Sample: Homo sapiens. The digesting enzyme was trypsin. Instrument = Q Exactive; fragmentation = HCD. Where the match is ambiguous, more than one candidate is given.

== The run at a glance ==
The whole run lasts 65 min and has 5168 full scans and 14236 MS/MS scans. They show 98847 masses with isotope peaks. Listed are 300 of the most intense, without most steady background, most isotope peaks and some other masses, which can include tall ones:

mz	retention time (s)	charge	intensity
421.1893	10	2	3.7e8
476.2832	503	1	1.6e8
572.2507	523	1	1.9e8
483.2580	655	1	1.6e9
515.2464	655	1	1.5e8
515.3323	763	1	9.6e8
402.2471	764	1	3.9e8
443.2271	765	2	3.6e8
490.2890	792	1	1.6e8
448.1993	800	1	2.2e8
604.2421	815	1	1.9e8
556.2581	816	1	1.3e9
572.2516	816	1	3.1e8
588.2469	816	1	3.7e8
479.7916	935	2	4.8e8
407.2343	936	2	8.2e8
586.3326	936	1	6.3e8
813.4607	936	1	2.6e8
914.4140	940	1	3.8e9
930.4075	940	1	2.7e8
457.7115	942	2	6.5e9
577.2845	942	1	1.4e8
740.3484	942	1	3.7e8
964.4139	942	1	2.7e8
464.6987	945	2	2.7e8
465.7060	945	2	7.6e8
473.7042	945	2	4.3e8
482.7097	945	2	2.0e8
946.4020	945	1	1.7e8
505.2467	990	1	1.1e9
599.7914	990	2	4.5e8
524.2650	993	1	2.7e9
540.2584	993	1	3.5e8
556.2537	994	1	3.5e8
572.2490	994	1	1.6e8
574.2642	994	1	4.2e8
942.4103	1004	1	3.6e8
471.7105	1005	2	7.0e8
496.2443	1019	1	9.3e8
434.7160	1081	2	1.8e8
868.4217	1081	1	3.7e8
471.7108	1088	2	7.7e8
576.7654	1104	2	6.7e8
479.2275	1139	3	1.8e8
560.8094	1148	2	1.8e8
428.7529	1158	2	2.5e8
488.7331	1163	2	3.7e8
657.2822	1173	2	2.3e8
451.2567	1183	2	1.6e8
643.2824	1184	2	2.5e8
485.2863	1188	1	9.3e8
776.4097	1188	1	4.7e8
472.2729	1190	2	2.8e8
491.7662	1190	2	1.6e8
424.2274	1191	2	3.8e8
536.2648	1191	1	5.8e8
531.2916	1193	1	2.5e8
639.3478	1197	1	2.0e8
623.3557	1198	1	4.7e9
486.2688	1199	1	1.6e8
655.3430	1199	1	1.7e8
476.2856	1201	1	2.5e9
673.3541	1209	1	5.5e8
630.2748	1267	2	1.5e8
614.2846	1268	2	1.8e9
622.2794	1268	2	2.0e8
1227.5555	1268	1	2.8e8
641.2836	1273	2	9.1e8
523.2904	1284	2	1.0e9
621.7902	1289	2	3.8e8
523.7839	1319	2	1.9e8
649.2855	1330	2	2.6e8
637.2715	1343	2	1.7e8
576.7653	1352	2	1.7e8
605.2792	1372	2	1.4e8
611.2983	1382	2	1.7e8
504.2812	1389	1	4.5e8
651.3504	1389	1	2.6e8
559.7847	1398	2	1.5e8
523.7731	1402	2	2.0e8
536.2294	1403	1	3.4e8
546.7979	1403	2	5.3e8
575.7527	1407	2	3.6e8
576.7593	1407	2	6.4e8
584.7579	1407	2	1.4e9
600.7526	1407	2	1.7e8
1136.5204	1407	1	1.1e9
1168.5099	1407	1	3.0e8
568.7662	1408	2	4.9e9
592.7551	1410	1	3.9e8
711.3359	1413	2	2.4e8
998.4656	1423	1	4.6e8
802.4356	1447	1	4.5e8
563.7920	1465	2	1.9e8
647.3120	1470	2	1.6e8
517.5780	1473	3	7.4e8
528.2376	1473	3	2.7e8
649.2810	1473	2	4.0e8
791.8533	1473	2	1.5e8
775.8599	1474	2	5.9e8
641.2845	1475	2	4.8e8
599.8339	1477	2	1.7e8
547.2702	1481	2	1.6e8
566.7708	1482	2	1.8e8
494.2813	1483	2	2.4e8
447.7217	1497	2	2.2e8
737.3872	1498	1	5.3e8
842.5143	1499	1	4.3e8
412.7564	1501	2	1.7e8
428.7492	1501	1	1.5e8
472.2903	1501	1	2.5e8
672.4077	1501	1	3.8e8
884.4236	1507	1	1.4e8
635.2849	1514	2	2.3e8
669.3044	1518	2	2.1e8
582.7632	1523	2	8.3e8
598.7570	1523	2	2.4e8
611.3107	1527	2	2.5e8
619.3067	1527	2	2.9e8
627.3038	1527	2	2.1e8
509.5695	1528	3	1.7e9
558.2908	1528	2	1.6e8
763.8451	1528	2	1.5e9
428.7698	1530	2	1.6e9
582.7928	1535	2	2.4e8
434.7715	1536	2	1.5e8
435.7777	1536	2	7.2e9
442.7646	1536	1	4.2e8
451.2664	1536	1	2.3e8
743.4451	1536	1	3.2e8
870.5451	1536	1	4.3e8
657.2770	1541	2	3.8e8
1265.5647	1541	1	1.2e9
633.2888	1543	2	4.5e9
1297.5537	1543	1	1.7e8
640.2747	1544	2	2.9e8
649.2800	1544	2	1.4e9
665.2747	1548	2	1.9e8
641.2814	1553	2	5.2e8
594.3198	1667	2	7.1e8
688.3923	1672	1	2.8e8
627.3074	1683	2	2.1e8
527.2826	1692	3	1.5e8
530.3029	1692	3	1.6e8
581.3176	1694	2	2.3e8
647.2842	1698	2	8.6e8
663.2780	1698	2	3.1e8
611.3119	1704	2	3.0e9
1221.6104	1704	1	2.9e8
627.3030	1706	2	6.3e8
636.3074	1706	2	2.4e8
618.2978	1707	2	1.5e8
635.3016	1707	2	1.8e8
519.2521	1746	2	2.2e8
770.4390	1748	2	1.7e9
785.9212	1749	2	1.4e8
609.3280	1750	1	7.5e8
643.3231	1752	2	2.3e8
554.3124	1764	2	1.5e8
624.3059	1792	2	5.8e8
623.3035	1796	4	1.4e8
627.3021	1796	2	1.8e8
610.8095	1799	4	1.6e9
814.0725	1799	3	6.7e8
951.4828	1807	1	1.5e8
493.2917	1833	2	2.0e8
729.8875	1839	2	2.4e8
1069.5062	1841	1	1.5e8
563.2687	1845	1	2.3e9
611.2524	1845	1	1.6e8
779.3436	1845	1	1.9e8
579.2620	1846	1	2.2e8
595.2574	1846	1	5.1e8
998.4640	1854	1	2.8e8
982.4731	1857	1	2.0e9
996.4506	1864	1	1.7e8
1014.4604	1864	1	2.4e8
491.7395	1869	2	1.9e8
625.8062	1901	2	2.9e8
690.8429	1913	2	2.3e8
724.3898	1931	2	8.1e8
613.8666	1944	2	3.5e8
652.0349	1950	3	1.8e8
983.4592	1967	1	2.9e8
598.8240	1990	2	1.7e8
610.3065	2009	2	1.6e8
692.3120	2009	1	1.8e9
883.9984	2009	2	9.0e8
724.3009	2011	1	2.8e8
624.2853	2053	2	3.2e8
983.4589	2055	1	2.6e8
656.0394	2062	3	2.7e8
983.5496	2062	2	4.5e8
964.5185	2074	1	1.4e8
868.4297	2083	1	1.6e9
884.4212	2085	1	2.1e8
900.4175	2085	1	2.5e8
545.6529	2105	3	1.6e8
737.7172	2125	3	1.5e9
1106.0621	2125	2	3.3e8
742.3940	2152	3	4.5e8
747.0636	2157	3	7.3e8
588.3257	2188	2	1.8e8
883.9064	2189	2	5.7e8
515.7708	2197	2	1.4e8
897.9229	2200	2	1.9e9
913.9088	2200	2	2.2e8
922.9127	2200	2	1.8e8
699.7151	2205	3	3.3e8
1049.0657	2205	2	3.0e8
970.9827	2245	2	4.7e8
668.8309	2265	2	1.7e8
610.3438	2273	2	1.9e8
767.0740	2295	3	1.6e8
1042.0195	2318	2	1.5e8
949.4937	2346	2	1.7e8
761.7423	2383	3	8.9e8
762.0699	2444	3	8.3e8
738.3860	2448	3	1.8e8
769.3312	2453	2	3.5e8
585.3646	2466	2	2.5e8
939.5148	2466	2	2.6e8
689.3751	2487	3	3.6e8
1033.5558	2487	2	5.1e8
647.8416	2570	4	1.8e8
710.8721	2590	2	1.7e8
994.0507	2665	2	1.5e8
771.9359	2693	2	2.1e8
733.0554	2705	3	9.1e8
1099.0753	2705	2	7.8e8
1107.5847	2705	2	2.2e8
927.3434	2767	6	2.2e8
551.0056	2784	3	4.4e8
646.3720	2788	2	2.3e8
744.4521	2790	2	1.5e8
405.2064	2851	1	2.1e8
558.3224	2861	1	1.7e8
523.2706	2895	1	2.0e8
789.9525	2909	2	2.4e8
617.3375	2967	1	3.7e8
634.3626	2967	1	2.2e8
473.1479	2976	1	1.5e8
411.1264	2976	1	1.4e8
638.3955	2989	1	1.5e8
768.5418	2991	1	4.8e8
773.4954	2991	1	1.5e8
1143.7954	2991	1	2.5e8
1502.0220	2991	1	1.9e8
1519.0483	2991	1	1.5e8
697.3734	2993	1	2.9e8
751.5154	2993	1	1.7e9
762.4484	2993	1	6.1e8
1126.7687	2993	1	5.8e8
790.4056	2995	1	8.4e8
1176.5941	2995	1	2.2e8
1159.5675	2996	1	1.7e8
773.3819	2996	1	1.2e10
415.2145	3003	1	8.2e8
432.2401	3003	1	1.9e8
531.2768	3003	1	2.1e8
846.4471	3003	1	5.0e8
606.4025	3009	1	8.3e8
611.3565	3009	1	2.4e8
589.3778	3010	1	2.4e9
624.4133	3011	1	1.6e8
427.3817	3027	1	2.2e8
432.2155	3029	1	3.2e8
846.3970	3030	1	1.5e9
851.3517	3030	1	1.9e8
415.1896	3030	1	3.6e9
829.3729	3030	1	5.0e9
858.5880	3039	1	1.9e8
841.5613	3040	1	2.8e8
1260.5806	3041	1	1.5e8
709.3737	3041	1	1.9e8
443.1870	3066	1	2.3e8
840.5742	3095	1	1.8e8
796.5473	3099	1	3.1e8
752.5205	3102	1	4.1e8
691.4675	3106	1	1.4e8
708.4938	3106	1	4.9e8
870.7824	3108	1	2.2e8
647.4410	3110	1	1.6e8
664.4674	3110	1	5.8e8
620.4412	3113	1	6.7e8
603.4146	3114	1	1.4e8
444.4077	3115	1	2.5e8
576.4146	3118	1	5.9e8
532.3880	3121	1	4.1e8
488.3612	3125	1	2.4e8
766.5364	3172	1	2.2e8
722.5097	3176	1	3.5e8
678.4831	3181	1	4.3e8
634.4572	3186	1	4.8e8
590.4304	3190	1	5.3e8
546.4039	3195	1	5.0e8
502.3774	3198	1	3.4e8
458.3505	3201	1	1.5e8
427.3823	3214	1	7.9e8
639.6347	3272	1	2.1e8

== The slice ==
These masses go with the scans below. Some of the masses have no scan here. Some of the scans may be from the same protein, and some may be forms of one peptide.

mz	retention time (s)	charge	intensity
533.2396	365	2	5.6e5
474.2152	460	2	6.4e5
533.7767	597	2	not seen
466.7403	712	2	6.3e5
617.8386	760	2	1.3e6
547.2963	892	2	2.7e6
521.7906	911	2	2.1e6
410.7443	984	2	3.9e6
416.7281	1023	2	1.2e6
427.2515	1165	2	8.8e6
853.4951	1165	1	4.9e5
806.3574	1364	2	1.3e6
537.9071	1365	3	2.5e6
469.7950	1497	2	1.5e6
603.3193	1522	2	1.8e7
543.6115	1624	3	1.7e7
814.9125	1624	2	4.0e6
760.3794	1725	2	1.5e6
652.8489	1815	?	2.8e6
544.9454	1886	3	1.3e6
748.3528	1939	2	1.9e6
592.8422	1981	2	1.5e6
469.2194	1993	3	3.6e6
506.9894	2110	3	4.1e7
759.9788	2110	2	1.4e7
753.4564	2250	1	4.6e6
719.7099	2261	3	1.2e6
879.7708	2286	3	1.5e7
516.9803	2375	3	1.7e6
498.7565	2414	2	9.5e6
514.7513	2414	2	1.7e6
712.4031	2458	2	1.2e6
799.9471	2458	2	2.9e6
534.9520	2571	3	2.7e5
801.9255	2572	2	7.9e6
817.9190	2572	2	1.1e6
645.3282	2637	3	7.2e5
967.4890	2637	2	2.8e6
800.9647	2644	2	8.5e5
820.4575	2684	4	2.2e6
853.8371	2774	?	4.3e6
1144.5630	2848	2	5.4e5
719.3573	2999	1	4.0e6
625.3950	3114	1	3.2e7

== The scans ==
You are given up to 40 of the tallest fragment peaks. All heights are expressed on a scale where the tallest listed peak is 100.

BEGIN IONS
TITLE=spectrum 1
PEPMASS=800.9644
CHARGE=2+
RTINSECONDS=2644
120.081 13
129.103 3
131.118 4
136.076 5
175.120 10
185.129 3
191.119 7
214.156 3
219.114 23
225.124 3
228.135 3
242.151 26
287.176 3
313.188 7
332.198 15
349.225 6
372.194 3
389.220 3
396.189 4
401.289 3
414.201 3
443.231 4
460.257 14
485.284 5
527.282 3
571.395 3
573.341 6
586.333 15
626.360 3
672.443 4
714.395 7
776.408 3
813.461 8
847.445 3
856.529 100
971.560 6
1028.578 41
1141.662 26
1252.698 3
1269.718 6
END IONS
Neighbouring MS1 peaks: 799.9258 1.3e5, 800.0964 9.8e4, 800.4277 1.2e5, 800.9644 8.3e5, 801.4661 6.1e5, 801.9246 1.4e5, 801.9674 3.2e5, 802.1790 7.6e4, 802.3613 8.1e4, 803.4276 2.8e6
Call: FALQLGDPSTGLLIR (prob. 0.99)
From: tRNA 2'-phosphotransferase 1 (TRPT1, Q86TN4)
Ions assigned: 120.081 -> immonium F, 175.120 -> y1, 185.129 -> internal-AL, 191.119 -> a2, 214.156 -> internal-LQ-CO, 219.114 -> b2, 242.151 -> internal-LQ, 313.188 -> internal-ALQ, 332.198 -> b3, 401.289 -> y3, 414.201 -> internal-QLGD, 443.231 -> b4-NH3, 460.257 -> b4, 571.395 -> y5, 573.341 -> b5, 626.360 -> y12-H2O++, 672.443 -> y6, 856.529 -> y8, 971.560 -> y9, 1028.578 -> y10, 1141.662 -> y11, 1252.698 -> y12-NH3, 1269.718 -> y12

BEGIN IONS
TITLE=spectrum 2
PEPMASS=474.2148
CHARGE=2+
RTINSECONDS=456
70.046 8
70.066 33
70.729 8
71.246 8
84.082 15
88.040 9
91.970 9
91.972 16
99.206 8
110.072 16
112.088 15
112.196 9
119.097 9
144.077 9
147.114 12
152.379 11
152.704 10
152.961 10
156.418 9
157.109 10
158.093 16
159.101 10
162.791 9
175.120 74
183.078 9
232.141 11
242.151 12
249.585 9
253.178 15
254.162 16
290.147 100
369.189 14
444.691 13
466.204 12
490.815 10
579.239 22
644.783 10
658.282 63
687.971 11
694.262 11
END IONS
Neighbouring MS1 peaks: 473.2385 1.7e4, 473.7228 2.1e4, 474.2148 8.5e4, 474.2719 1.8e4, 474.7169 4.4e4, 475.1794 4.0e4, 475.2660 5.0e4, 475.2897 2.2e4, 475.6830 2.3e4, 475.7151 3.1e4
Call: RPDSSDDR (prob. 0.90)
From: Zinc finger RNA-binding protein (ZFR, Q96KR1)
Ions assigned: 70.066 -> immonium P, 88.040 -> immonium D, 112.088 -> immonium R-NH3, 157.109 -> y1-H2O, 158.093 -> y1-NH3, 175.120 -> y1, 254.162 -> b2, 290.147 -> y2, 369.189 -> b3, 579.239 -> y5, 658.282 -> b6, 694.262 -> y6

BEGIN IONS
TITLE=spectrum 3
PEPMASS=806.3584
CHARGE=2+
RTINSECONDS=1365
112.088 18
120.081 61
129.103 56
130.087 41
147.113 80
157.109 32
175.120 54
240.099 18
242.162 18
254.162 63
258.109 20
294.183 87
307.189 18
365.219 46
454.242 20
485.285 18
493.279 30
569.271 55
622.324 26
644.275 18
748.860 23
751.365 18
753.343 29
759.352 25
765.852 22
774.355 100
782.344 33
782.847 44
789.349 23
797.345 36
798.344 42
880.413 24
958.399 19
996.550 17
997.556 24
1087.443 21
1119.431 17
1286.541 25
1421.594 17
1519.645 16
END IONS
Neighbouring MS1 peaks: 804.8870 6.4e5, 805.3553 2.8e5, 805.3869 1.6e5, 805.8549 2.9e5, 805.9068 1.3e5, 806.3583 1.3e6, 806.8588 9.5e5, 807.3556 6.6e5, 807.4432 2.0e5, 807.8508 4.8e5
Call: RPAEDM[Dioxidation]EEEQAFK (prob. 0.90)
From: Heterogeneous nuclear ribonucleoprotein K (HNRNPK, P61978)
Ions assigned: 112.088 -> immonium R-NH3, 120.081 -> immonium F, 129.103 -> y1-H2O, 130.087 -> y1-NH3, 147.113 -> y1, 240.099 -> internal-EQ-H2O, 254.162 -> b2, 258.109 -> internal-EQ, 294.183 -> y2, 307.189 -> b3-H2O, 365.219 -> y3, 454.242 -> b4, 493.279 -> y4, 569.271 -> b5, 622.324 -> y5, 751.365 -> y6, 797.345 -> parent-H2O++, 880.413 -> y7, 1119.431 -> b9

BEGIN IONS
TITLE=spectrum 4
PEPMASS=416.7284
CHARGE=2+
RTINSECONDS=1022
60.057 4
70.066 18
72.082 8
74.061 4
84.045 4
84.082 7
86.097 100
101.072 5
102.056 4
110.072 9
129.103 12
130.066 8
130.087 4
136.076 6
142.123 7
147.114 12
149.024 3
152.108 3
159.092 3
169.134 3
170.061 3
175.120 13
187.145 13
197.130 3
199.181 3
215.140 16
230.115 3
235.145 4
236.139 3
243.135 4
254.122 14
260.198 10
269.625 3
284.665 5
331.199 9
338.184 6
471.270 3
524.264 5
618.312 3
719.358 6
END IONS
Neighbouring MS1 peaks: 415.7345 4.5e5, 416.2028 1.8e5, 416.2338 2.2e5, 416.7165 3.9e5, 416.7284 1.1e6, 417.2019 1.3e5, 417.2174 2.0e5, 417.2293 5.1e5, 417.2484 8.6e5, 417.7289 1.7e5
Call: LTQDDIK (prob. 0.90)
From: tRNA (adenine(58)-N(1))-methyltransferase non-catalytic subunit TRM6 (TRMT6, Q9UJA5)
Ions assigned: 74.061 -> immonium T, 84.045 -> immonium Q-NH3, 84.082 -> immonium K-NH3, 86.097 -> immonium L/I, 101.072 -> immonium Q, 129.103 -> y1-H2O, 130.087 -> y1-NH3, 147.114 -> y1, 187.145 -> a2, 197.130 -> b2-H2O, 215.140 -> b2, 230.115 -> internal-TQ, 260.198 -> y2, 618.312 -> y5, 719.358 -> y6

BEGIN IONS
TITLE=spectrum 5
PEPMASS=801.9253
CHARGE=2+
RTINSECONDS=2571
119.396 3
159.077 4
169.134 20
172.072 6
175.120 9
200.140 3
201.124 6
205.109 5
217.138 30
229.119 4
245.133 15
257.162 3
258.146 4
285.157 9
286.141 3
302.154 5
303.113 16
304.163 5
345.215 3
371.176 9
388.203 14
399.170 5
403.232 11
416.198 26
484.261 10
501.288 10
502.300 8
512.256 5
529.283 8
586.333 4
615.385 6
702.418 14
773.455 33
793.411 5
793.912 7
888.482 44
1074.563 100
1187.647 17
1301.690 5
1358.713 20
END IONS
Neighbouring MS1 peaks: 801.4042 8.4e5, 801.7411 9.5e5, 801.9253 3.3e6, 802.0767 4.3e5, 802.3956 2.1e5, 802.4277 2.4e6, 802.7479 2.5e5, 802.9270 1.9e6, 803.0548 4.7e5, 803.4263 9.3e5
Call: IMGNIWDASLVVER (prob. 0.99)
From: Nuclear pore complex protein Nup155 (NUP155, O75694)
Ions assigned: 159.077 -> internal-AS, 172.072 -> internal-GN, 175.120 -> y1, 201.124 -> internal-SL, 217.138 -> a2, 229.119 -> internal-VE, 245.133 -> b2, 285.157 -> internal-GNI, 302.154 -> b3, 303.113 -> internal-MGN, 304.163 -> y2, 388.203 -> a4, 399.170 -> b4-NH3, 403.232 -> y3, 416.198 -> b4, 501.288 -> a5, 502.300 -> y4, 512.256 -> b5-NH3, 529.283 -> b5, 615.385 -> y5, 702.418 -> y6, 773.455 -> y7, 793.411 -> parent-NH3++, 793.912 -> parent-NH3++ M+1, 888.482 -> y8, 1074.563 -> y9, 1187.647 -> y10, 1301.690 -> y11, 1358.713 -> y12

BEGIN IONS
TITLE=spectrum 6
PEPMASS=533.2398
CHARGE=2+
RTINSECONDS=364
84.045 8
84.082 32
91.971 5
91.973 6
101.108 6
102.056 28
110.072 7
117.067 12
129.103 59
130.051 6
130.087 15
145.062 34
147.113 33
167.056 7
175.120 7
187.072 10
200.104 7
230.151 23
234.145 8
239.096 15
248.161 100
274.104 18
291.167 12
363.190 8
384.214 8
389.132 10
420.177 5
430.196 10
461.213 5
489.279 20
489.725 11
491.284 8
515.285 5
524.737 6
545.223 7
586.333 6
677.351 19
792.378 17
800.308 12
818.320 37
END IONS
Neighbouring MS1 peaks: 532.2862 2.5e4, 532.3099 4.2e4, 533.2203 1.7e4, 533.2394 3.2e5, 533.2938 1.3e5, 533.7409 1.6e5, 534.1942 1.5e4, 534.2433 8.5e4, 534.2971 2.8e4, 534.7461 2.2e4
Call: SGEDGEKDTK (prob. 0.99)
From: Matrin-3 (MATR3, P43243)
Ions assigned: 84.045 -> immonium E-H2O, 84.082 -> immonium K-NH3, 101.108 -> immonium K, 102.056 -> immonium E, 117.067 -> a2, 129.103 -> y1-H2O, 130.087 -> y1-NH3, 145.062 -> b2, 147.113 -> y1, 187.072 -> internal-GE, 230.151 -> y2-H2O, 248.161 -> y2, 274.104 -> b3, 363.190 -> y3, 389.132 -> b4, 430.196 -> internal-DGEK, 461.213 -> y8++, 489.725 -> y9++, 491.284 -> y4, 677.351 -> y6, 792.378 -> y7, 800.308 -> b8-H2O, 818.320 -> b8

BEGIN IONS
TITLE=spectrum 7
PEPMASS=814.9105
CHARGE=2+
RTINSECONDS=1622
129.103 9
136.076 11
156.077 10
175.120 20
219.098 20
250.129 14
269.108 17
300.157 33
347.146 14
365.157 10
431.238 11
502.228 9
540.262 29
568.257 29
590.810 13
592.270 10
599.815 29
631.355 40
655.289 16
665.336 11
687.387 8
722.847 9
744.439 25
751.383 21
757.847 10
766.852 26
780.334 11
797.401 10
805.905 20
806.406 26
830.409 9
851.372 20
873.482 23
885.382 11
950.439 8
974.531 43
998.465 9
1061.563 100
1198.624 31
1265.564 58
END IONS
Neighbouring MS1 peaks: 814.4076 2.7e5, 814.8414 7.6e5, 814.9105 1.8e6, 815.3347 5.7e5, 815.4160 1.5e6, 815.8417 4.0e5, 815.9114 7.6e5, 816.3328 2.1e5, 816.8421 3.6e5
Call: LADMHSTEISLQQR (prob. 0.99)
From: Nuclear pore complex protein Nup155 (NUP155, O75694)
Ions assigned: 175.120 -> y1, 269.108 -> internal-MH, 300.157 -> b3, 431.238 -> y3, 540.262 -> a5, 568.257 -> b5, 590.810 -> y10-H2O++, 599.815 -> y10++, 631.355 -> y5, 655.289 -> b6, 665.336 -> y11++, 722.847 -> y12++, 744.439 -> y6, 805.905 -> parent-H2O++, 806.406 -> parent-H2O++ M+1, 873.482 -> y7, 885.382 -> b8, 974.531 -> y8, 998.465 -> b9, 1061.563 -> y9, 1198.624 -> y10

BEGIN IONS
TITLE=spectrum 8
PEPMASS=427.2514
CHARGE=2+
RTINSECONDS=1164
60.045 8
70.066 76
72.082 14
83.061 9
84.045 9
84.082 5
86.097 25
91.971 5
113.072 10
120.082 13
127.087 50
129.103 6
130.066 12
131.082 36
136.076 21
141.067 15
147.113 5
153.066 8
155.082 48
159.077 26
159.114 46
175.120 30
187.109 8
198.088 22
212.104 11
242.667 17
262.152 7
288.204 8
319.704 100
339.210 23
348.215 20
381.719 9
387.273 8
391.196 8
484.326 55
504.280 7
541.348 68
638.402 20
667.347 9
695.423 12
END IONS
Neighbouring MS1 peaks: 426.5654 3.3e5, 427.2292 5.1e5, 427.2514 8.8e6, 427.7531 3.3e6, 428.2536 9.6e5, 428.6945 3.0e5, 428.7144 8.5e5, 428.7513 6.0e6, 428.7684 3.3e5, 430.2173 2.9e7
Call: ASGPGPVIR (prob. 0.99)
From: EZH inhibitory protein (EZHIP, Q86X51)
Ions assigned: 60.045 -> immonium S, 70.066 -> immonium P, 72.082 -> immonium V, 86.097 -> immonium L/I, 127.087 -> internal-GP-CO, 131.082 -> a2, 141.067 -> b2-H2O, 155.082 -> internal-GP, 159.077 -> b2, 175.120 -> y1, 198.088 -> b3-H2O, 212.104 -> internal-GPG, 242.667 -> y4++, 288.204 -> y2, 319.704 -> y6++, 348.215 -> y7++, 387.273 -> y3, 484.326 -> y4, 541.348 -> y5, 638.402 -> y6, 695.423 -> y7

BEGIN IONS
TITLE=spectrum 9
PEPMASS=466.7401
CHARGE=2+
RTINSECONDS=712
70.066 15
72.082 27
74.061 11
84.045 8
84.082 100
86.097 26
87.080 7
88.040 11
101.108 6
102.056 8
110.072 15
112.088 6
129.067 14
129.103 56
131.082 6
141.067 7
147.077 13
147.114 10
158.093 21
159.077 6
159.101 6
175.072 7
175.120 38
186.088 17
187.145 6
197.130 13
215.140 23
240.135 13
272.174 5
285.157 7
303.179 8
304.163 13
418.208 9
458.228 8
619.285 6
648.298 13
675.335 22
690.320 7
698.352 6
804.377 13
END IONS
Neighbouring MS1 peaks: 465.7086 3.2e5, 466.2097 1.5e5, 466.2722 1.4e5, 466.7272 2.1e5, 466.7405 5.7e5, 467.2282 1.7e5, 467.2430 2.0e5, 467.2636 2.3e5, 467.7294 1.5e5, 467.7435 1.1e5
Call: KELEEER (prob. 0.98)
From: Nuclear mitotic apparatus protein 1 (NUMA1, Q14980) (or a close relative)
Ions assigned: 84.045 -> immonium E-H2O, 84.082 -> immonium K-NH3, 86.097 -> immonium L/I, 101.108 -> a1, 102.056 -> immonium E, 112.088 -> immonium R-NH3, 158.093 -> y1-NH3, 175.120 -> y1, 240.135 -> b2-H2O, 304.163 -> y2, 458.228 -> parent-NH3++, 675.335 -> y5, 804.377 -> y6

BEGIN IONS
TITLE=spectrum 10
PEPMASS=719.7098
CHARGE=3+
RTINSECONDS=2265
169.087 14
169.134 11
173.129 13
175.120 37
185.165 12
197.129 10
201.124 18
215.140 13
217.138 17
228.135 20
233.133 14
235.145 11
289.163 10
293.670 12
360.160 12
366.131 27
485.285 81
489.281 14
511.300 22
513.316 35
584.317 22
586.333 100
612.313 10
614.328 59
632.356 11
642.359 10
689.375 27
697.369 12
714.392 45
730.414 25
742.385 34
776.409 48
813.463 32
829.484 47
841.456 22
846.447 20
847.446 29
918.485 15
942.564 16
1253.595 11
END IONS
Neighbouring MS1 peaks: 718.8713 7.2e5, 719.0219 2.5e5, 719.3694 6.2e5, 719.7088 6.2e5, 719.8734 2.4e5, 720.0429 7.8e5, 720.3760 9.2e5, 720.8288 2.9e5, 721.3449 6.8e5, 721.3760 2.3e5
Call: unassigned

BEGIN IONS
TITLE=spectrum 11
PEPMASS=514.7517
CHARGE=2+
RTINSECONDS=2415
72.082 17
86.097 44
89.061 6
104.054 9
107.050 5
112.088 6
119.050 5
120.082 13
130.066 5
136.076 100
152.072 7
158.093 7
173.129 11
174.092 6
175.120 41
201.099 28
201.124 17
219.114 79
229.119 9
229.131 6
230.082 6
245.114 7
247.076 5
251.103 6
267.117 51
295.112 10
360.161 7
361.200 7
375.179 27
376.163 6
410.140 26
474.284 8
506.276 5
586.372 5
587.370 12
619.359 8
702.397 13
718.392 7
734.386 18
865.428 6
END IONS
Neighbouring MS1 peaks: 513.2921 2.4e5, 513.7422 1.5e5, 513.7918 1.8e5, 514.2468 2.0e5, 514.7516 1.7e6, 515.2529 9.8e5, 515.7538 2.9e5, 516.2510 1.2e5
Call: YMDLLW[Dioxidation]R (prob. 0.85); or none of these (prob. 0.15)
From: Nuclear pore complex protein Nup155 (NUP155, O75694)
Ions assigned: 86.097 -> immonium L/I, 104.054 -> immonium M, 112.088 -> immonium R-NH3, 136.076 -> immonium Y, 158.093 -> y1-NH3, 175.120 -> y1, 201.124 -> internal-DL-CO, 229.119 -> internal-DL, 247.076 -> internal-MD, 267.117 -> a2, 295.112 -> b2, 360.161 -> internal-MDL, 375.179 -> y2-H2O, 376.163 -> y2-NH3, 410.140 -> b3, 506.276 -> y3, 619.359 -> y4, 734.386 -> y5, 865.428 -> y6

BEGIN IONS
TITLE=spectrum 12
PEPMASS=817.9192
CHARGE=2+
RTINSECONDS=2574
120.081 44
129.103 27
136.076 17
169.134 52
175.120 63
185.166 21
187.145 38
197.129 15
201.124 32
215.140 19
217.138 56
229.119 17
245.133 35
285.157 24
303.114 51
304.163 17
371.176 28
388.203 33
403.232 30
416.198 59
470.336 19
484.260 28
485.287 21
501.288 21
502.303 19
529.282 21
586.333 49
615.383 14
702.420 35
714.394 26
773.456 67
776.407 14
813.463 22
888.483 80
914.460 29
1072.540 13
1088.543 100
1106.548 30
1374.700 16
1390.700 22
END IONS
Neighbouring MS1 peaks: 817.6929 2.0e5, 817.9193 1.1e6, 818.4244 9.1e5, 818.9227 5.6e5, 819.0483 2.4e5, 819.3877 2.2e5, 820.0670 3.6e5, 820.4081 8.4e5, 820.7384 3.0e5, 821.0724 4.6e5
Compared with scan 5, the neutral mass is about 31.99 Da heavier. Shared peaks include that scan's y1, y2, y3, y4, y5, y6, y7 and y8. Moved by the same mass: scan 5's y9 to 1106.548, y12 to 1390.700.
Call: IMGNIW[Dioxidation]DASLVVER (prob. 0.90)
From: Nuclear pore complex protein Nup155 (NUP155, O75694)
Ions assigned: 175.120 -> y1, 201.124 -> internal-SL, 217.138 -> a2, 229.119 -> internal-VE, 245.133 -> b2, 285.157 -> internal-GNI, 303.114 -> internal-MGN, 304.163 -> y2, 388.203 -> a4, 403.232 -> y3, 416.198 -> b4, 501.288 -> a5, 502.303 -> y4, 529.282 -> b5, 615.383 -> y5, 702.420 -> y6, 773.456 -> y7, 888.483 -> y8, 1088.543 -> y9-H2O, 1106.548 -> y9, 1390.700 -> y12

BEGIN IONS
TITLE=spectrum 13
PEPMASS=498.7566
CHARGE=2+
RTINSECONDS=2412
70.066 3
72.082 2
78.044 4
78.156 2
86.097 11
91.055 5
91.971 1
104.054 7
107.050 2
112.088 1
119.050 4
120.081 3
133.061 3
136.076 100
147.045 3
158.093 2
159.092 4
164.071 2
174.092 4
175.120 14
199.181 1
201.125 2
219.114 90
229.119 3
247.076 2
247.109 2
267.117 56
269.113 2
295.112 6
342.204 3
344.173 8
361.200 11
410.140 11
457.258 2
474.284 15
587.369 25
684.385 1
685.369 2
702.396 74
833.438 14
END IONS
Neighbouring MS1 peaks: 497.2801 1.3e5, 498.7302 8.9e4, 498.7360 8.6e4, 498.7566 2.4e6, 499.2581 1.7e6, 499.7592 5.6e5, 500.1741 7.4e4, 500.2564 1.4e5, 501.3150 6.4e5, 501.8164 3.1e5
Against scan 11, this peptide measures about 31.99 Da lighter. Shared peaks include that scan's b2, b3 and y1. Moved by the same mass: scan 11's y3 to 474.284, y4 to 587.369, y5 to 702.396, y6 to 833.438.
Call: YMDLLWR (prob. 0.99)
From: Nuclear pore complex protein Nup155 (NUP155, O75694)
Ions assigned: 86.097 -> immonium L/I, 104.054 -> immonium M, 112.088 -> immonium R-NH3, 136.076 -> immonium Y, 158.093 -> y1-NH3, 159.092 -> immonium W, 175.120 -> y1, 201.125 -> internal-DL-CO, 229.119 -> internal-DL, 247.076 -> internal-MD, 267.117 -> a2, 295.112 -> b2, 342.204 -> internal-DLL, 344.173 -> y2-NH3, 361.200 -> y2, 410.140 -> b3, 457.258 -> y3-NH3, 474.284 -> y3, 587.369 -> y4, 684.385 -> y5-H2O, 685.369 -> y5-NH3, 702.396 -> y5, 833.438 -> y6

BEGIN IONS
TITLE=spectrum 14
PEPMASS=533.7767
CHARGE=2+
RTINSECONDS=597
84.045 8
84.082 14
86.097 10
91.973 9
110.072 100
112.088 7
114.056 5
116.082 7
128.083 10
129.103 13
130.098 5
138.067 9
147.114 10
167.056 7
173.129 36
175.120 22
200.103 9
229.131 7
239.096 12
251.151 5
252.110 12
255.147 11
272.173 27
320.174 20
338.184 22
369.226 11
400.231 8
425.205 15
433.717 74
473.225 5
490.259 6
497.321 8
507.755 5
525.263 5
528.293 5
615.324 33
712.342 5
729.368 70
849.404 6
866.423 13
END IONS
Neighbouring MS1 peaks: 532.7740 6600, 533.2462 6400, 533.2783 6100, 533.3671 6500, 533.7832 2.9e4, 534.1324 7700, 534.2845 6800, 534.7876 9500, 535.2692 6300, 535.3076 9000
Call: SIHNSQQPR (prob. 0.99)
From: Spermatogenesis-associated serine-rich protein 2 (SPATS2, Q86XZ4)
Ions assigned: 84.045 -> immonium Q-NH3, 86.097 -> immonium L/I, 110.072 -> immonium H, 112.088 -> immonium R-NH3, 173.129 -> a2, 175.120 -> y1, 251.151 -> internal-IH, 252.110 -> internal-HN, 255.147 -> y2-NH3, 272.173 -> y2, 320.174 -> b3-H2O, 338.184 -> b3, 400.231 -> y3, 425.205 -> y7-NH3++, 433.717 -> y7++, 490.259 -> y8++, 525.263 -> parent-NH3++, 528.293 -> y4, 615.324 -> y5, 712.342 -> y6-NH3, 729.368 -> y6, 849.404 -> y7-NH3, 866.423 -> y7

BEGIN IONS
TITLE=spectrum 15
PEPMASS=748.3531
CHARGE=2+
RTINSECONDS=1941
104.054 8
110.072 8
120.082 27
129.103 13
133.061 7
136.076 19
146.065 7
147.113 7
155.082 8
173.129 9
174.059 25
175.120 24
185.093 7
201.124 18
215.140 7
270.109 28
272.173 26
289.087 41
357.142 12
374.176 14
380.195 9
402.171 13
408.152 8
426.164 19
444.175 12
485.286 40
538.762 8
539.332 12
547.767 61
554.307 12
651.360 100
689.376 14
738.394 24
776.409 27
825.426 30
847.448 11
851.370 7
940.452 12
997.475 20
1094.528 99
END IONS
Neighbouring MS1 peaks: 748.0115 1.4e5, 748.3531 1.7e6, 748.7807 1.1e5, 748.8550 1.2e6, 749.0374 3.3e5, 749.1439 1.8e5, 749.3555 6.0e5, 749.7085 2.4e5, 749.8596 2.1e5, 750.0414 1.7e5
Call: [Acetyl]-MDLPGDSSPPGQPR (prob. 0.99)
From: Proline-rich protein 14 (PRR14, Q9BWN1)
Ions assigned: 104.054 -> immonium M, 146.065 -> a1, 155.082 -> internal-PG, 174.059 -> b1, 175.120 -> y1, 185.093 -> internal-SP, 270.109 -> internal-PGD, 272.173 -> y2, 289.087 -> b2, 357.142 -> internal-PGDS, 374.176 -> a3, 380.195 -> internal-PPGQ, 402.171 -> b3, 444.175 -> internal-PGDSS, 538.762 -> y11-H2O++, 547.767 -> y11++, 554.307 -> y5, 651.360 -> y6, 738.394 -> y7, 825.426 -> y8, 940.452 -> y9, 997.475 -> y10, 1094.528 -> y11

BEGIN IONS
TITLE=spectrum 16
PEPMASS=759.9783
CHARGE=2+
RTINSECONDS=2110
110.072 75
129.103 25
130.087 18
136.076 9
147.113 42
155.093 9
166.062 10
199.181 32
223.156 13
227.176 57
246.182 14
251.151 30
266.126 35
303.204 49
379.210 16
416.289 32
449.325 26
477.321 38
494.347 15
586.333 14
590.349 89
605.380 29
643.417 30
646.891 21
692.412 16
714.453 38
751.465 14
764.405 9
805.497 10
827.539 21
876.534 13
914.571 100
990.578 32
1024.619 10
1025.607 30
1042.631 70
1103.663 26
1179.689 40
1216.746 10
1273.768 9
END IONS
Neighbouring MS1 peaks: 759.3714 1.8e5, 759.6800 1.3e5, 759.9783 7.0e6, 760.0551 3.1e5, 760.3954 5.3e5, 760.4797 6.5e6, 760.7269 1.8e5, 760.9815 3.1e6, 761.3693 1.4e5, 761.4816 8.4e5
Call: LLIHQSLAGGIIGVK (prob. 0.99)
From: Heterogeneous nuclear ribonucleoprotein K (HNRNPK, P61978)
Ions assigned: 110.072 -> immonium H, 129.103 -> y1-H2O, 130.087 -> y1-NH3, 147.113 -> y1, 199.181 -> a2, 223.156 -> internal-IH-CO, 227.176 -> b2, 246.182 -> y2, 251.151 -> internal-IH, 266.126 -> internal-HQ, 303.204 -> y3, 379.210 -> internal-IHQ, 416.289 -> y4, 449.325 -> a4, 477.321 -> b4, 590.349 -> y12++, 605.380 -> b5, 643.417 -> y7, 646.891 -> y13++, 692.412 -> b6, 714.453 -> y8, 751.465 -> parent-NH3++, 805.497 -> b7, 827.539 -> y9, 876.534 -> b8, 914.571 -> y10, 990.578 -> b10, 1024.619 -> y11-H2O, 1025.607 -> y11-NH3, 1042.631 -> y11, 1103.663 -> b11, 1179.689 -> y12, 1216.746 -> b12, 1273.768 -> b13

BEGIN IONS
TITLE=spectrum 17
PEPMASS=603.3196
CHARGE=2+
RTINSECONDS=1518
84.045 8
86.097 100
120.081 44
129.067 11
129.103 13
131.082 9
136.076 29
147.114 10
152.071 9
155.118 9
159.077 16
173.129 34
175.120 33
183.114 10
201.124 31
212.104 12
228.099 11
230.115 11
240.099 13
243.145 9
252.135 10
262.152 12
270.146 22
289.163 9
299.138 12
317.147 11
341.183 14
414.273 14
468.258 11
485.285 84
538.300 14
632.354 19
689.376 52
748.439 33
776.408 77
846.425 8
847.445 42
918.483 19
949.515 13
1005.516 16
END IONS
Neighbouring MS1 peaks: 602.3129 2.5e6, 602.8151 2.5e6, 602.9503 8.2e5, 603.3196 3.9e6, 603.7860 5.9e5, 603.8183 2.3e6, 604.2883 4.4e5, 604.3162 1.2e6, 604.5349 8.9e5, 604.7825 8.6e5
Call: LSSAEELSEIK (prob. 0.90)
From: Sacsin (SACS, Q9NZJ4)
Ions assigned: 84.045 -> immonium E-H2O, 86.097 -> immonium L/I, 129.103 -> y1-H2O, 147.114 -> y1, 173.129 -> a2, 183.114 -> b2-H2O, 201.124 -> b2, 270.146 -> b3-H2O, 341.183 -> b4-H2O, 847.445 -> y7, 918.483 -> y8, 1005.516 -> y9

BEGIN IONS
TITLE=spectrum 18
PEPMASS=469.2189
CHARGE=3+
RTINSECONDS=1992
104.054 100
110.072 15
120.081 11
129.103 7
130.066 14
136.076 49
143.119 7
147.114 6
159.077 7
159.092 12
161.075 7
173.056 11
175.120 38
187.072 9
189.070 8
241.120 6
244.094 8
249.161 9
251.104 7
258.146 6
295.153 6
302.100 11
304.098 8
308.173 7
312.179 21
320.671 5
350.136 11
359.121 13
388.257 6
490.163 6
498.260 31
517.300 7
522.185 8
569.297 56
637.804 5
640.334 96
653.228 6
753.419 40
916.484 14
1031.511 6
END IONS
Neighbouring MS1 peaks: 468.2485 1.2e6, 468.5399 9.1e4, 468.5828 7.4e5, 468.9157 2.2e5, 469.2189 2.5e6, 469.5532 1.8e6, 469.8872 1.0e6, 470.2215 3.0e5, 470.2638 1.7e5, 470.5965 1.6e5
Call: MGDADYLAAWHR (prob. 0.99)
From: Protein deacetylase HDAC6 (HDAC6, Q9UBN7)
Ions assigned: 104.054 -> immonium M, 110.072 -> immonium H, 136.076 -> immonium Y, 159.077 -> internal-DA-CO, 159.092 -> immonium W, 161.075 -> a2, 173.056 -> internal-GD, 175.120 -> y1, 187.072 -> internal-DA, 189.070 -> b2, 241.120 -> y3-NH3++, 244.094 -> internal-GDA, 295.153 -> y2-NH3, 302.100 -> internal-DAD, 304.098 -> b3, 312.179 -> y2, 320.671 -> y5++, 350.136 -> internal-ADY, 359.121 -> internal-GDAD, 490.163 -> b5, 498.260 -> y3, 569.297 -> y4, 637.804 -> y11++, 640.334 -> y5, 653.228 -> b6, 753.419 -> y6, 916.484 -> y7, 1031.511 -> y8

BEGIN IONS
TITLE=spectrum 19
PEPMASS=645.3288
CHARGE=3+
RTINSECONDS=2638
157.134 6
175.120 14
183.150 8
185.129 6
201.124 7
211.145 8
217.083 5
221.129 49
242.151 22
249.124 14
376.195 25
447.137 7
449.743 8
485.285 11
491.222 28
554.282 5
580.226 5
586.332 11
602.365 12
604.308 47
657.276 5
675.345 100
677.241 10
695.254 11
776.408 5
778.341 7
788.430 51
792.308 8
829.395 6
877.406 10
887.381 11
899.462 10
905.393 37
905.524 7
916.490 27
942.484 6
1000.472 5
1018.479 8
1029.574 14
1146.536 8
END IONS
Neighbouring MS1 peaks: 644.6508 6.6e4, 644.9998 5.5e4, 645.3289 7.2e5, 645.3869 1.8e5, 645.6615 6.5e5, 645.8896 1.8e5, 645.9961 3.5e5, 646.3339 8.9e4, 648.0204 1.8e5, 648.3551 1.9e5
Call: TFSEDDPILQIAIDNSR (prob. 0.99)
From: Nuclear pore complex protein Nup155 (NUP155, O75694)
Ions assigned: 157.134 -> internal-IA-CO, 175.120 -> y1, 183.150 -> internal-PI-CO, 185.129 -> internal-IA, 211.145 -> internal-PI, 217.083 -> internal-SE, 221.129 -> a2, 242.151 -> internal-LQ, 249.124 -> b2, 376.195 -> y3, 447.137 -> internal-SEDD, 449.743 -> y8-H2O++, 491.222 -> y4, 580.226 -> b5, 604.308 -> y5, 675.345 -> y6, 677.241 -> b6-H2O, 695.254 -> b6, 788.430 -> y7, 792.308 -> b7, 887.381 -> b8-H2O, 899.462 -> y8-NH3, 905.393 -> b8, 916.490 -> y8, 1000.472 -> b9-H2O, 1018.479 -> b9, 1029.574 -> y9, 1146.536 -> b10

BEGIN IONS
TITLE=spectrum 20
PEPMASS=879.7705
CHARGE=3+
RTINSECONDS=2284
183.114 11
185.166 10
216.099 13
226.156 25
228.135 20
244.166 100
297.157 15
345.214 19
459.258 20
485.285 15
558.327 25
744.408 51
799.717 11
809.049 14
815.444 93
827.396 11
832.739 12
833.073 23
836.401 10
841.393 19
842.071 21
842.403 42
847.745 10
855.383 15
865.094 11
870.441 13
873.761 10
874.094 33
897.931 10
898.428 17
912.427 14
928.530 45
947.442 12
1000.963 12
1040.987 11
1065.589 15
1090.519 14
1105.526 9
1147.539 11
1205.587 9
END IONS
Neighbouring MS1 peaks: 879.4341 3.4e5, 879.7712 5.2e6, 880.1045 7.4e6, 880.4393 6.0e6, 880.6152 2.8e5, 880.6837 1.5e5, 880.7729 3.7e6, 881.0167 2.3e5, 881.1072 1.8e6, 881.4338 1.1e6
Call: no confident match

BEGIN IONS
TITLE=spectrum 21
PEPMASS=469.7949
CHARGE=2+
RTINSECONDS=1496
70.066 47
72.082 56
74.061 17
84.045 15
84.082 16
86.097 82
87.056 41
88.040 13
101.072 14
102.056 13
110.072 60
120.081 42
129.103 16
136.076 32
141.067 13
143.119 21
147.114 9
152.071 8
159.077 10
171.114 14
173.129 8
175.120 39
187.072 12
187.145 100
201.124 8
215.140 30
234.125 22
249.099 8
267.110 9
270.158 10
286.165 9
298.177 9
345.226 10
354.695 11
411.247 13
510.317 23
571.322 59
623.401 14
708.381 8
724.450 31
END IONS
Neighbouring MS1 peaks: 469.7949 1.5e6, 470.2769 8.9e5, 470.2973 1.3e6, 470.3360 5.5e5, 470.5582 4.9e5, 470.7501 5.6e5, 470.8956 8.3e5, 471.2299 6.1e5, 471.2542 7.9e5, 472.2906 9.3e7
Call: TLTLVHVR (prob. 0.99)
From: Nuclear pore complex protein Nup155 (NUP155, O75694)
Ions assigned: 72.082 -> immonium V, 74.061 -> a1, 86.097 -> immonium L/I, 110.072 -> immonium H, 175.120 -> y1, 187.145 -> a2, 215.140 -> b2, 298.177 -> b3-H2O, 411.247 -> y3, 510.317 -> y4, 623.401 -> y5, 724.450 -> y6

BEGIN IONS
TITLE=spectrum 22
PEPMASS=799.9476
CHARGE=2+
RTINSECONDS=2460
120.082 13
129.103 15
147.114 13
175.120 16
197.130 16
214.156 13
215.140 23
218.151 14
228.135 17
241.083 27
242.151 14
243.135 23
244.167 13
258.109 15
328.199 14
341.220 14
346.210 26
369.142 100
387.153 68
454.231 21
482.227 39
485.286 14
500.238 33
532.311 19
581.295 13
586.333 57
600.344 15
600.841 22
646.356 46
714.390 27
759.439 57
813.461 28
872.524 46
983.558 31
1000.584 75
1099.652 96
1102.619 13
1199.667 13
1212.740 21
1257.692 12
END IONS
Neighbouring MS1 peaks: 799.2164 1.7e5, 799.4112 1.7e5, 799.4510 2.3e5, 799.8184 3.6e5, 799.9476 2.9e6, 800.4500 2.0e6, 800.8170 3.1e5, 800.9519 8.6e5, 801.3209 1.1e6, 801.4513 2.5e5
Call: EEQIVQLLNSVQAK (prob. 0.99)
From: ATP-dependent DNA/RNA helicase DHX36 (DHX36, Q9H2U1)
Ions assigned: 129.103 -> y1-H2O, 147.114 -> y1, 214.156 -> internal-QI-CO, 218.151 -> y2, 228.135 -> internal-VQ, 241.083 -> b2-H2O, 242.151 -> internal-QI, 258.109 -> internal-EQ, 328.199 -> y3-H2O, 341.220 -> internal-QIV, 346.210 -> y3, 369.142 -> b3-H2O, 387.153 -> b3, 482.227 -> b4-H2O, 500.238 -> b4, 532.311 -> y5, 581.295 -> b5-H2O, 646.356 -> y6, 759.439 -> y7, 872.524 -> y8, 983.558 -> y9-NH3, 1000.584 -> y9, 1099.652 -> y10, 1212.740 -> y11

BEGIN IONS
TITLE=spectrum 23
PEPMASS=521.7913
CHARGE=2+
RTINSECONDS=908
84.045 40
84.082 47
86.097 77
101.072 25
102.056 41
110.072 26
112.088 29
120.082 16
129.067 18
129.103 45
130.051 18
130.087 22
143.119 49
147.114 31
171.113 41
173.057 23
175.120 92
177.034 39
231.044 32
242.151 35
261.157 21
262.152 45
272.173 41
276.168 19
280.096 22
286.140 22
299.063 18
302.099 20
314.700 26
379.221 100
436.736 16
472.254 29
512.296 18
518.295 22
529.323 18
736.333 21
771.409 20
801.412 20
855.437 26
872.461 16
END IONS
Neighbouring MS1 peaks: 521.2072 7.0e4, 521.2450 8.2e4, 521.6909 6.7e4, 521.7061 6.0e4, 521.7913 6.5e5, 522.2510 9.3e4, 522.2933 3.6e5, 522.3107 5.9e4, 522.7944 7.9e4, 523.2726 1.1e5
Call: VATVREDPR (prob. 0.95)
From: Roundabout homolog 3 (ROBO3, Q96MS0)
Ions assigned: 84.045 -> immonium E-H2O, 102.056 -> immonium E, 112.088 -> immonium R-NH3, 143.119 -> a2, 171.113 -> b2, 175.120 -> y1, 272.173 -> y2, 436.736 -> y7++, 472.254 -> y8++, 771.409 -> b7, 855.437 -> y7-NH3, 872.461 -> y7

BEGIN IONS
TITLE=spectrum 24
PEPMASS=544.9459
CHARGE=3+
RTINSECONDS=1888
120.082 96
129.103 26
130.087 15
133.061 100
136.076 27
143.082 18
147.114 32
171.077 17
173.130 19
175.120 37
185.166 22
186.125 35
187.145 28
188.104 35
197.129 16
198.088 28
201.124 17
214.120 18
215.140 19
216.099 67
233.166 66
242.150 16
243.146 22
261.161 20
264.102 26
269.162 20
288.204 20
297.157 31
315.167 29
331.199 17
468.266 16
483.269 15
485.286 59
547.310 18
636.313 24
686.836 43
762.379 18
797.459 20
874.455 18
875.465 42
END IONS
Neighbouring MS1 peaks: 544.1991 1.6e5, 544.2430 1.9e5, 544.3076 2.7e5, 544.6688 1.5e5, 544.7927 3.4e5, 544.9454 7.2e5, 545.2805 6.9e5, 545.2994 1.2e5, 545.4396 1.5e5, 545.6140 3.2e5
Call: LFTSEEEHLAETVK (prob. 0.90)
From: Zinc finger and BTB domain-containing protein 40 (ZBTB40, Q9NUA8)
Ions assigned: 120.082 -> immonium F, 129.103 -> y1-H2O, 130.087 -> y1-NH3, 147.114 -> y1, 233.166 -> a2, 261.161 -> b2, 547.310 -> y5, 636.313 -> y11++, 686.836 -> y12++, 797.459 -> y7

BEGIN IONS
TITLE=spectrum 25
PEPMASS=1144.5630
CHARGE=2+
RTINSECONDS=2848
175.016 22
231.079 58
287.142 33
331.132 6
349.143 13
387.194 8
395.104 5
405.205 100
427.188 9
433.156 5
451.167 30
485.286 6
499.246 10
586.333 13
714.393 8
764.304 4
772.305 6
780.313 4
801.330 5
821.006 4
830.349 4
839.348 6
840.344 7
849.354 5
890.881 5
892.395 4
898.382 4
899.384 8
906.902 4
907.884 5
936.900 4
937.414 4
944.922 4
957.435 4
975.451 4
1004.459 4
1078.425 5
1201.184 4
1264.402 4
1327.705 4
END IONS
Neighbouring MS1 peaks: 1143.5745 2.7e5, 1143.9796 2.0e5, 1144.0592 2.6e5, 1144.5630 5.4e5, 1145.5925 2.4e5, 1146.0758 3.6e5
Call: none found

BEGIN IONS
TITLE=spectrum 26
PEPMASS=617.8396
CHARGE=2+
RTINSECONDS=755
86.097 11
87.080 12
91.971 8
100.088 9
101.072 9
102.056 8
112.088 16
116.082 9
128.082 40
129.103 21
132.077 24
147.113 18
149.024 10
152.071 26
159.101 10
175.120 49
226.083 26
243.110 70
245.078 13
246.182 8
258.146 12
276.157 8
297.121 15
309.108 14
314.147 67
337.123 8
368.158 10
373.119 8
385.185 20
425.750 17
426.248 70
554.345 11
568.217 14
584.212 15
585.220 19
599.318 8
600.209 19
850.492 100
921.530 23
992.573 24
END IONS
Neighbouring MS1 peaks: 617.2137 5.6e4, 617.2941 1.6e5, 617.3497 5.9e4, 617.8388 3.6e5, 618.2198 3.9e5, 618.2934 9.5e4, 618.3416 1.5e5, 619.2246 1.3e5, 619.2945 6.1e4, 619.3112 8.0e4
Call: NQAAPAQKPPGR (prob. 0.99)
From: EZH inhibitory protein (EZHIP, Q86X51)
Ions assigned: 101.072 -> immonium Q, 112.088 -> immonium R-NH3, 175.120 -> y1, 226.083 -> b2-NH3, 243.110 -> b2, 297.121 -> b3-NH3, 314.147 -> b3, 368.158 -> b4-NH3, 385.185 -> b4, 425.750 -> y8++, 426.248 -> y4, 554.345 -> y5, 850.492 -> y8, 921.530 -> y9, 992.573 -> y10

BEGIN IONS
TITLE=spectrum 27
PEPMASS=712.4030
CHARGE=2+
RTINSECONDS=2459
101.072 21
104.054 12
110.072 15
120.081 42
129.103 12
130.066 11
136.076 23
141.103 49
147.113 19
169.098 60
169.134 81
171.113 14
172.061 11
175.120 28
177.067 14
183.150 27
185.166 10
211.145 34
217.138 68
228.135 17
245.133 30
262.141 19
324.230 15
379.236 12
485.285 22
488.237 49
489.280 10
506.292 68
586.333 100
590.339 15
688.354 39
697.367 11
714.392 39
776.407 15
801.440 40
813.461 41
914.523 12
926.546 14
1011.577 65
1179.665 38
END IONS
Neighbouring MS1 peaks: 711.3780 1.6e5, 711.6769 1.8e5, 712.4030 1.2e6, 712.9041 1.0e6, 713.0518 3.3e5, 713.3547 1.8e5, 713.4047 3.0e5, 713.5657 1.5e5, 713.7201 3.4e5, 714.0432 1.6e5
Call: LMPAPLLSLPEDK (prob. 0.99)
From: Ubiquitin carboxyl-terminal hydrolase 42 (USP42, Q9H9J4)
Ions assigned: 104.054 -> immonium M, 129.103 -> y1-H2O, 147.113 -> y1, 217.138 -> a2, 245.133 -> b2, 262.141 -> y2, 324.230 -> internal-PLL, 379.236 -> internal-PAPL, 488.237 -> y4, 506.292 -> y9++, 590.339 -> y11++, 688.354 -> y6, 801.440 -> y7, 914.523 -> y8, 1011.577 -> y9, 1179.665 -> y11

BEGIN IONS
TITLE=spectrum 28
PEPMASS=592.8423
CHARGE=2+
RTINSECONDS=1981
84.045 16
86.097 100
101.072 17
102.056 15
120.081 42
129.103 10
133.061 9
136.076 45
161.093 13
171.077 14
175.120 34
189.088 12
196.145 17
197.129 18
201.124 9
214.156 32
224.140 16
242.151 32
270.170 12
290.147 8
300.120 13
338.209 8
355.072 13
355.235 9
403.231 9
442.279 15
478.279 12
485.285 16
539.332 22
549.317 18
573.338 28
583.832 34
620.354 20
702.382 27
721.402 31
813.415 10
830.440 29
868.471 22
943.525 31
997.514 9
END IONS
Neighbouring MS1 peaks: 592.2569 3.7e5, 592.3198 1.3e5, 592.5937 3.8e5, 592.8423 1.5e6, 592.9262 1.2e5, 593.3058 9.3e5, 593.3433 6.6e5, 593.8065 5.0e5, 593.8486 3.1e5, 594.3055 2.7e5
Call: QLIQEGLLDR (prob. 0.99)
From: Protein deacetylase HDAC6 (HDAC6, Q9UBN7)
Ions assigned: 84.045 -> immonium E-H2O, 86.097 -> immonium L/I, 101.072 -> a1, 102.056 -> immonium E, 175.120 -> y1, 214.156 -> a2, 224.140 -> b2-H2O, 242.151 -> b2, 290.147 -> y2, 338.209 -> b3-NH3, 355.235 -> b3, 403.231 -> y3, 573.338 -> y5, 583.832 -> parent-H2O++, 702.382 -> y6, 813.415 -> y7-NH3, 830.440 -> y7, 943.525 -> y8

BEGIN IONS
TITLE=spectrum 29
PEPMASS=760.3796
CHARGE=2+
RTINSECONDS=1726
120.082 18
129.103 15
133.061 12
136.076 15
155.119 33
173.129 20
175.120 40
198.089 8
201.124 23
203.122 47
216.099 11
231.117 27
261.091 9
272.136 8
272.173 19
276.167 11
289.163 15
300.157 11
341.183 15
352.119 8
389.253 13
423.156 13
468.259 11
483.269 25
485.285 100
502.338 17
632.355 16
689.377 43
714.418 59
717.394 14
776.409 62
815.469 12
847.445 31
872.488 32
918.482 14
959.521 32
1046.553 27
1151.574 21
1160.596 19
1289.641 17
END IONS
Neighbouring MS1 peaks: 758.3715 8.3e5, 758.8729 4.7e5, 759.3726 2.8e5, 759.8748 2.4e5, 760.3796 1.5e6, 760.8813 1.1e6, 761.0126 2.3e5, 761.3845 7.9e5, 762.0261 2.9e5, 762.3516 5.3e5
Call: VMENSSGTPDILTR (prob. 0.99)
From: Aurora kinase B (AURKB, Q96GD4)
Ions assigned: 175.120 -> y1, 203.122 -> a2, 231.117 -> b2, 276.167 -> y2, 389.253 -> y3, 502.338 -> y4, 714.418 -> y6, 815.469 -> y7, 872.488 -> y8, 959.521 -> y9, 1046.553 -> y10, 1160.596 -> y11, 1289.641 -> y12

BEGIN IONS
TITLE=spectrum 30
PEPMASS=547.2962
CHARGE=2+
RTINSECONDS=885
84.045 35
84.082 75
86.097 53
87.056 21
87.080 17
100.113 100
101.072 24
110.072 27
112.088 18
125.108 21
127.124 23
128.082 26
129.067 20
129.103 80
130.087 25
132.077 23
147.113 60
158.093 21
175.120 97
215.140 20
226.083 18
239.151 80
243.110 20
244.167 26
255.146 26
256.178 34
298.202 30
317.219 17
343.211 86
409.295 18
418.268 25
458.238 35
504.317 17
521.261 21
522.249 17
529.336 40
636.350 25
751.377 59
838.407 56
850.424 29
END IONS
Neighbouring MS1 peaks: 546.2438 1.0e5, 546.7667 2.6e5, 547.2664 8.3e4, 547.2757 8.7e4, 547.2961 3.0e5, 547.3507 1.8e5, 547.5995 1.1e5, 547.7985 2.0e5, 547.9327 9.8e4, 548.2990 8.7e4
Call: VRPAPDDAPR (prob. 0.90)
From: Testis-specific Y-encoded-like protein 5 (TSPYL5, Q86VY4)
Ions assigned: 112.088 -> immonium R-NH3, 158.093 -> y1-NH3, 175.120 -> y1, 239.151 -> b2-NH3, 255.146 -> y2-NH3, 256.178 -> b2, 343.211 -> y3, 458.238 -> y4, 636.350 -> b6, 751.377 -> b7, 838.407 -> y8

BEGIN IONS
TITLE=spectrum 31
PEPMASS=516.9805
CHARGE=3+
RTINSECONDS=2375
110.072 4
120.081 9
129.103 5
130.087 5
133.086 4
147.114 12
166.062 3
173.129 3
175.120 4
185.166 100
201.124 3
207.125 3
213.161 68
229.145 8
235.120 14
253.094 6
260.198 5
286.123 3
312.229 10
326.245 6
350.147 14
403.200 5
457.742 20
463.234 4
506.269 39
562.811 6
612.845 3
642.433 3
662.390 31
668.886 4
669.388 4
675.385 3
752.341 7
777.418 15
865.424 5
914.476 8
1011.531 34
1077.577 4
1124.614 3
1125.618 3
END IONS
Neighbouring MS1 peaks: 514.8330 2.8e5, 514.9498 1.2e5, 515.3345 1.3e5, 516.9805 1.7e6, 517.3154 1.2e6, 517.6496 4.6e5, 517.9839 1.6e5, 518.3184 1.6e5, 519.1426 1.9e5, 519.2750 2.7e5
Call: IVLVLPHDPSFAIK (prob. 0.99)
From: N-acetyltransferase ESCO2 (ESCO2, Q56NI9)
Ions assigned: 110.072 -> immonium H, 120.081 -> immonium F, 129.103 -> y1-H2O, 130.087 -> y1-NH3, 147.114 -> y1, 185.166 -> a2, 207.125 -> internal-PH-CO, 213.161 -> b2, 235.120 -> internal-PH, 253.094 -> internal-HD, 260.198 -> y2, 312.229 -> internal-VLV, 326.245 -> b3, 350.147 -> internal-PHD, 403.200 -> internal-PSFA, 457.742 -> y8++, 463.234 -> internal-LPHD, 506.269 -> y9++, 562.811 -> y10++, 662.390 -> y6, 668.886 -> y12++, 669.388 -> y12++ M+1, 777.418 -> y7, 914.476 -> y8, 1011.531 -> y9, 1124.614 -> y10, 1125.618 -> y10 M+1

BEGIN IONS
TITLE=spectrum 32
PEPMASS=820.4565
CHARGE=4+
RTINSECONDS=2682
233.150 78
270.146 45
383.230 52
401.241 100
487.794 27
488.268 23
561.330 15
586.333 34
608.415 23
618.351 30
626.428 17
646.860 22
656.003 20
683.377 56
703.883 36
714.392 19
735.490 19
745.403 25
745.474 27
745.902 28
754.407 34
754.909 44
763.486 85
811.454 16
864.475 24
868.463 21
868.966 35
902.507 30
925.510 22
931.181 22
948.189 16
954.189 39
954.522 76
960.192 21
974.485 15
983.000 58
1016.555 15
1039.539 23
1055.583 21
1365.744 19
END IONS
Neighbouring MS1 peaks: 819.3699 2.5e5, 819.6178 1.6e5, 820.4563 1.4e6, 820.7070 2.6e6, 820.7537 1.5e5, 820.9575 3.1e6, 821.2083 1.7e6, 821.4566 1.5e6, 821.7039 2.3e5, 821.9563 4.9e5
Call: unknown

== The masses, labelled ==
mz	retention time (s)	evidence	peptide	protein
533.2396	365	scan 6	SGEDGEKDTK	MATR3
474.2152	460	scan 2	RPDSSDDR	ZFR
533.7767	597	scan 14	SIHNSQQPR	SPATS2
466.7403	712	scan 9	KELEEER	NUMA1 (or a close relative)
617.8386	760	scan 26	NQAAPAQKPPGR	EZHIP
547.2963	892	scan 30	VRPAPDDAPR	TSPYL5
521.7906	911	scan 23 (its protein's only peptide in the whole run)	VATVREDPR	ROBO3 (rests on one peptide)
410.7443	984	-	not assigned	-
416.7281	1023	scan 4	LTQDDIK	TRMT6
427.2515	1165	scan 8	ASGPGPVIR	EZHIP
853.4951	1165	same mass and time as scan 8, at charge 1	ASGPGPVIR	EZHIP
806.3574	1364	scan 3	RPAEDM[Dioxidation]EEEQAFK	HNRNPK
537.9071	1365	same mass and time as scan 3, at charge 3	RPAEDM[Dioxidation]EEEQAFK	HNRNPK
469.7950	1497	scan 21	TLTLVHVR	NUP155
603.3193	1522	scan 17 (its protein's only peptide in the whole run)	LSSAEELSEIK	SACS (rests on one peptide)
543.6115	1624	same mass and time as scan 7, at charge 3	LADMHSTEISLQQR	NUP155
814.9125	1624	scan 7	LADMHSTEISLQQR	NUP155
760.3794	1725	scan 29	VMENSSGTPDILTR	AURKB
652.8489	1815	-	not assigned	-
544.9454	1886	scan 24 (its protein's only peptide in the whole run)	LFTSEEEHLAETVK	ZBTB40 (rests on one peptide)
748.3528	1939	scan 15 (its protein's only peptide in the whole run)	[Acetyl]-MDLPGDSSPPGQPR	PRR14 (rests on one peptide)
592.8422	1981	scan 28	QLIQEGLLDR	HDAC6
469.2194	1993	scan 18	MGDADYLAAWHR	HDAC6
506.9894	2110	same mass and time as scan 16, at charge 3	LLIHQSLAGGIIGVK	HNRNPK
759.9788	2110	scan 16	LLIHQSLAGGIIGVK	HNRNPK
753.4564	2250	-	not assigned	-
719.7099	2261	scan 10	not assigned	-
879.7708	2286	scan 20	not assigned	-
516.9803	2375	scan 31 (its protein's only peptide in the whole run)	IVLVLPHDPSFAIK	ESCO2 (rests on one peptide)
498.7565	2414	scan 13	YMDLLWR	NUP155
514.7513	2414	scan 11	YMDLLW[Dioxidation]R	NUP155
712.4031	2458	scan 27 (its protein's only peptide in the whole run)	LMPAPLLSLPEDK	USP42 (rests on one peptide)
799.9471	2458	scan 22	EEQIVQLLNSVQAK	DHX36
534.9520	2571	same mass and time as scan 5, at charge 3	IMGNIWDASLVVER	NUP155
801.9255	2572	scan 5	IMGNIWDASLVVER	NUP155
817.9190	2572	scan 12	IMGNIW[Dioxidation]DASLVVER	NUP155
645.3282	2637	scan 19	TFSEDDPILQIAIDNSR	NUP155
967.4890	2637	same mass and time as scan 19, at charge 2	TFSEDDPILQIAIDNSR	NUP155
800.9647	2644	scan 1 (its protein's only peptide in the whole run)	FALQLGDPSTGLLIR	TRPT1 (rests on one peptide)
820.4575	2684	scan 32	not assigned	-
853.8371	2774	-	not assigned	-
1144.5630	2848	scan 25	not assigned	-
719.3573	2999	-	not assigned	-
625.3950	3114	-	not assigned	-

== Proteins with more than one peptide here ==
- Scans 3 and 16: 2 peptides of Heterogeneous nuclear ribonucleoprotein K (HNRNPK, P61978). These scans cover residues 22-34 and 149-163 of its 463 residues.
- Scans 5, 7, 11, 12, 13, 19 and 21: 5 peptides of Nuclear pore complex protein Nup155 (NUP155, O75694). These scans cover residues 272-288, 384-391, 673-686, 1077-1083 and 1101-1114 of its 1391 residues.
- Scans 8 and 26: 2 peptides of EZH inhibitory protein (EZHIP, Q86X51). These scans cover residues 154-165 and 228-236 of its 503 residues.
- Scans 18 and 28: 2 peptides of Protein deacetylase HDAC6 (HDAC6, Q9UBN7). These scans cover residues 118-127 and 710-721 of its 1215 residues.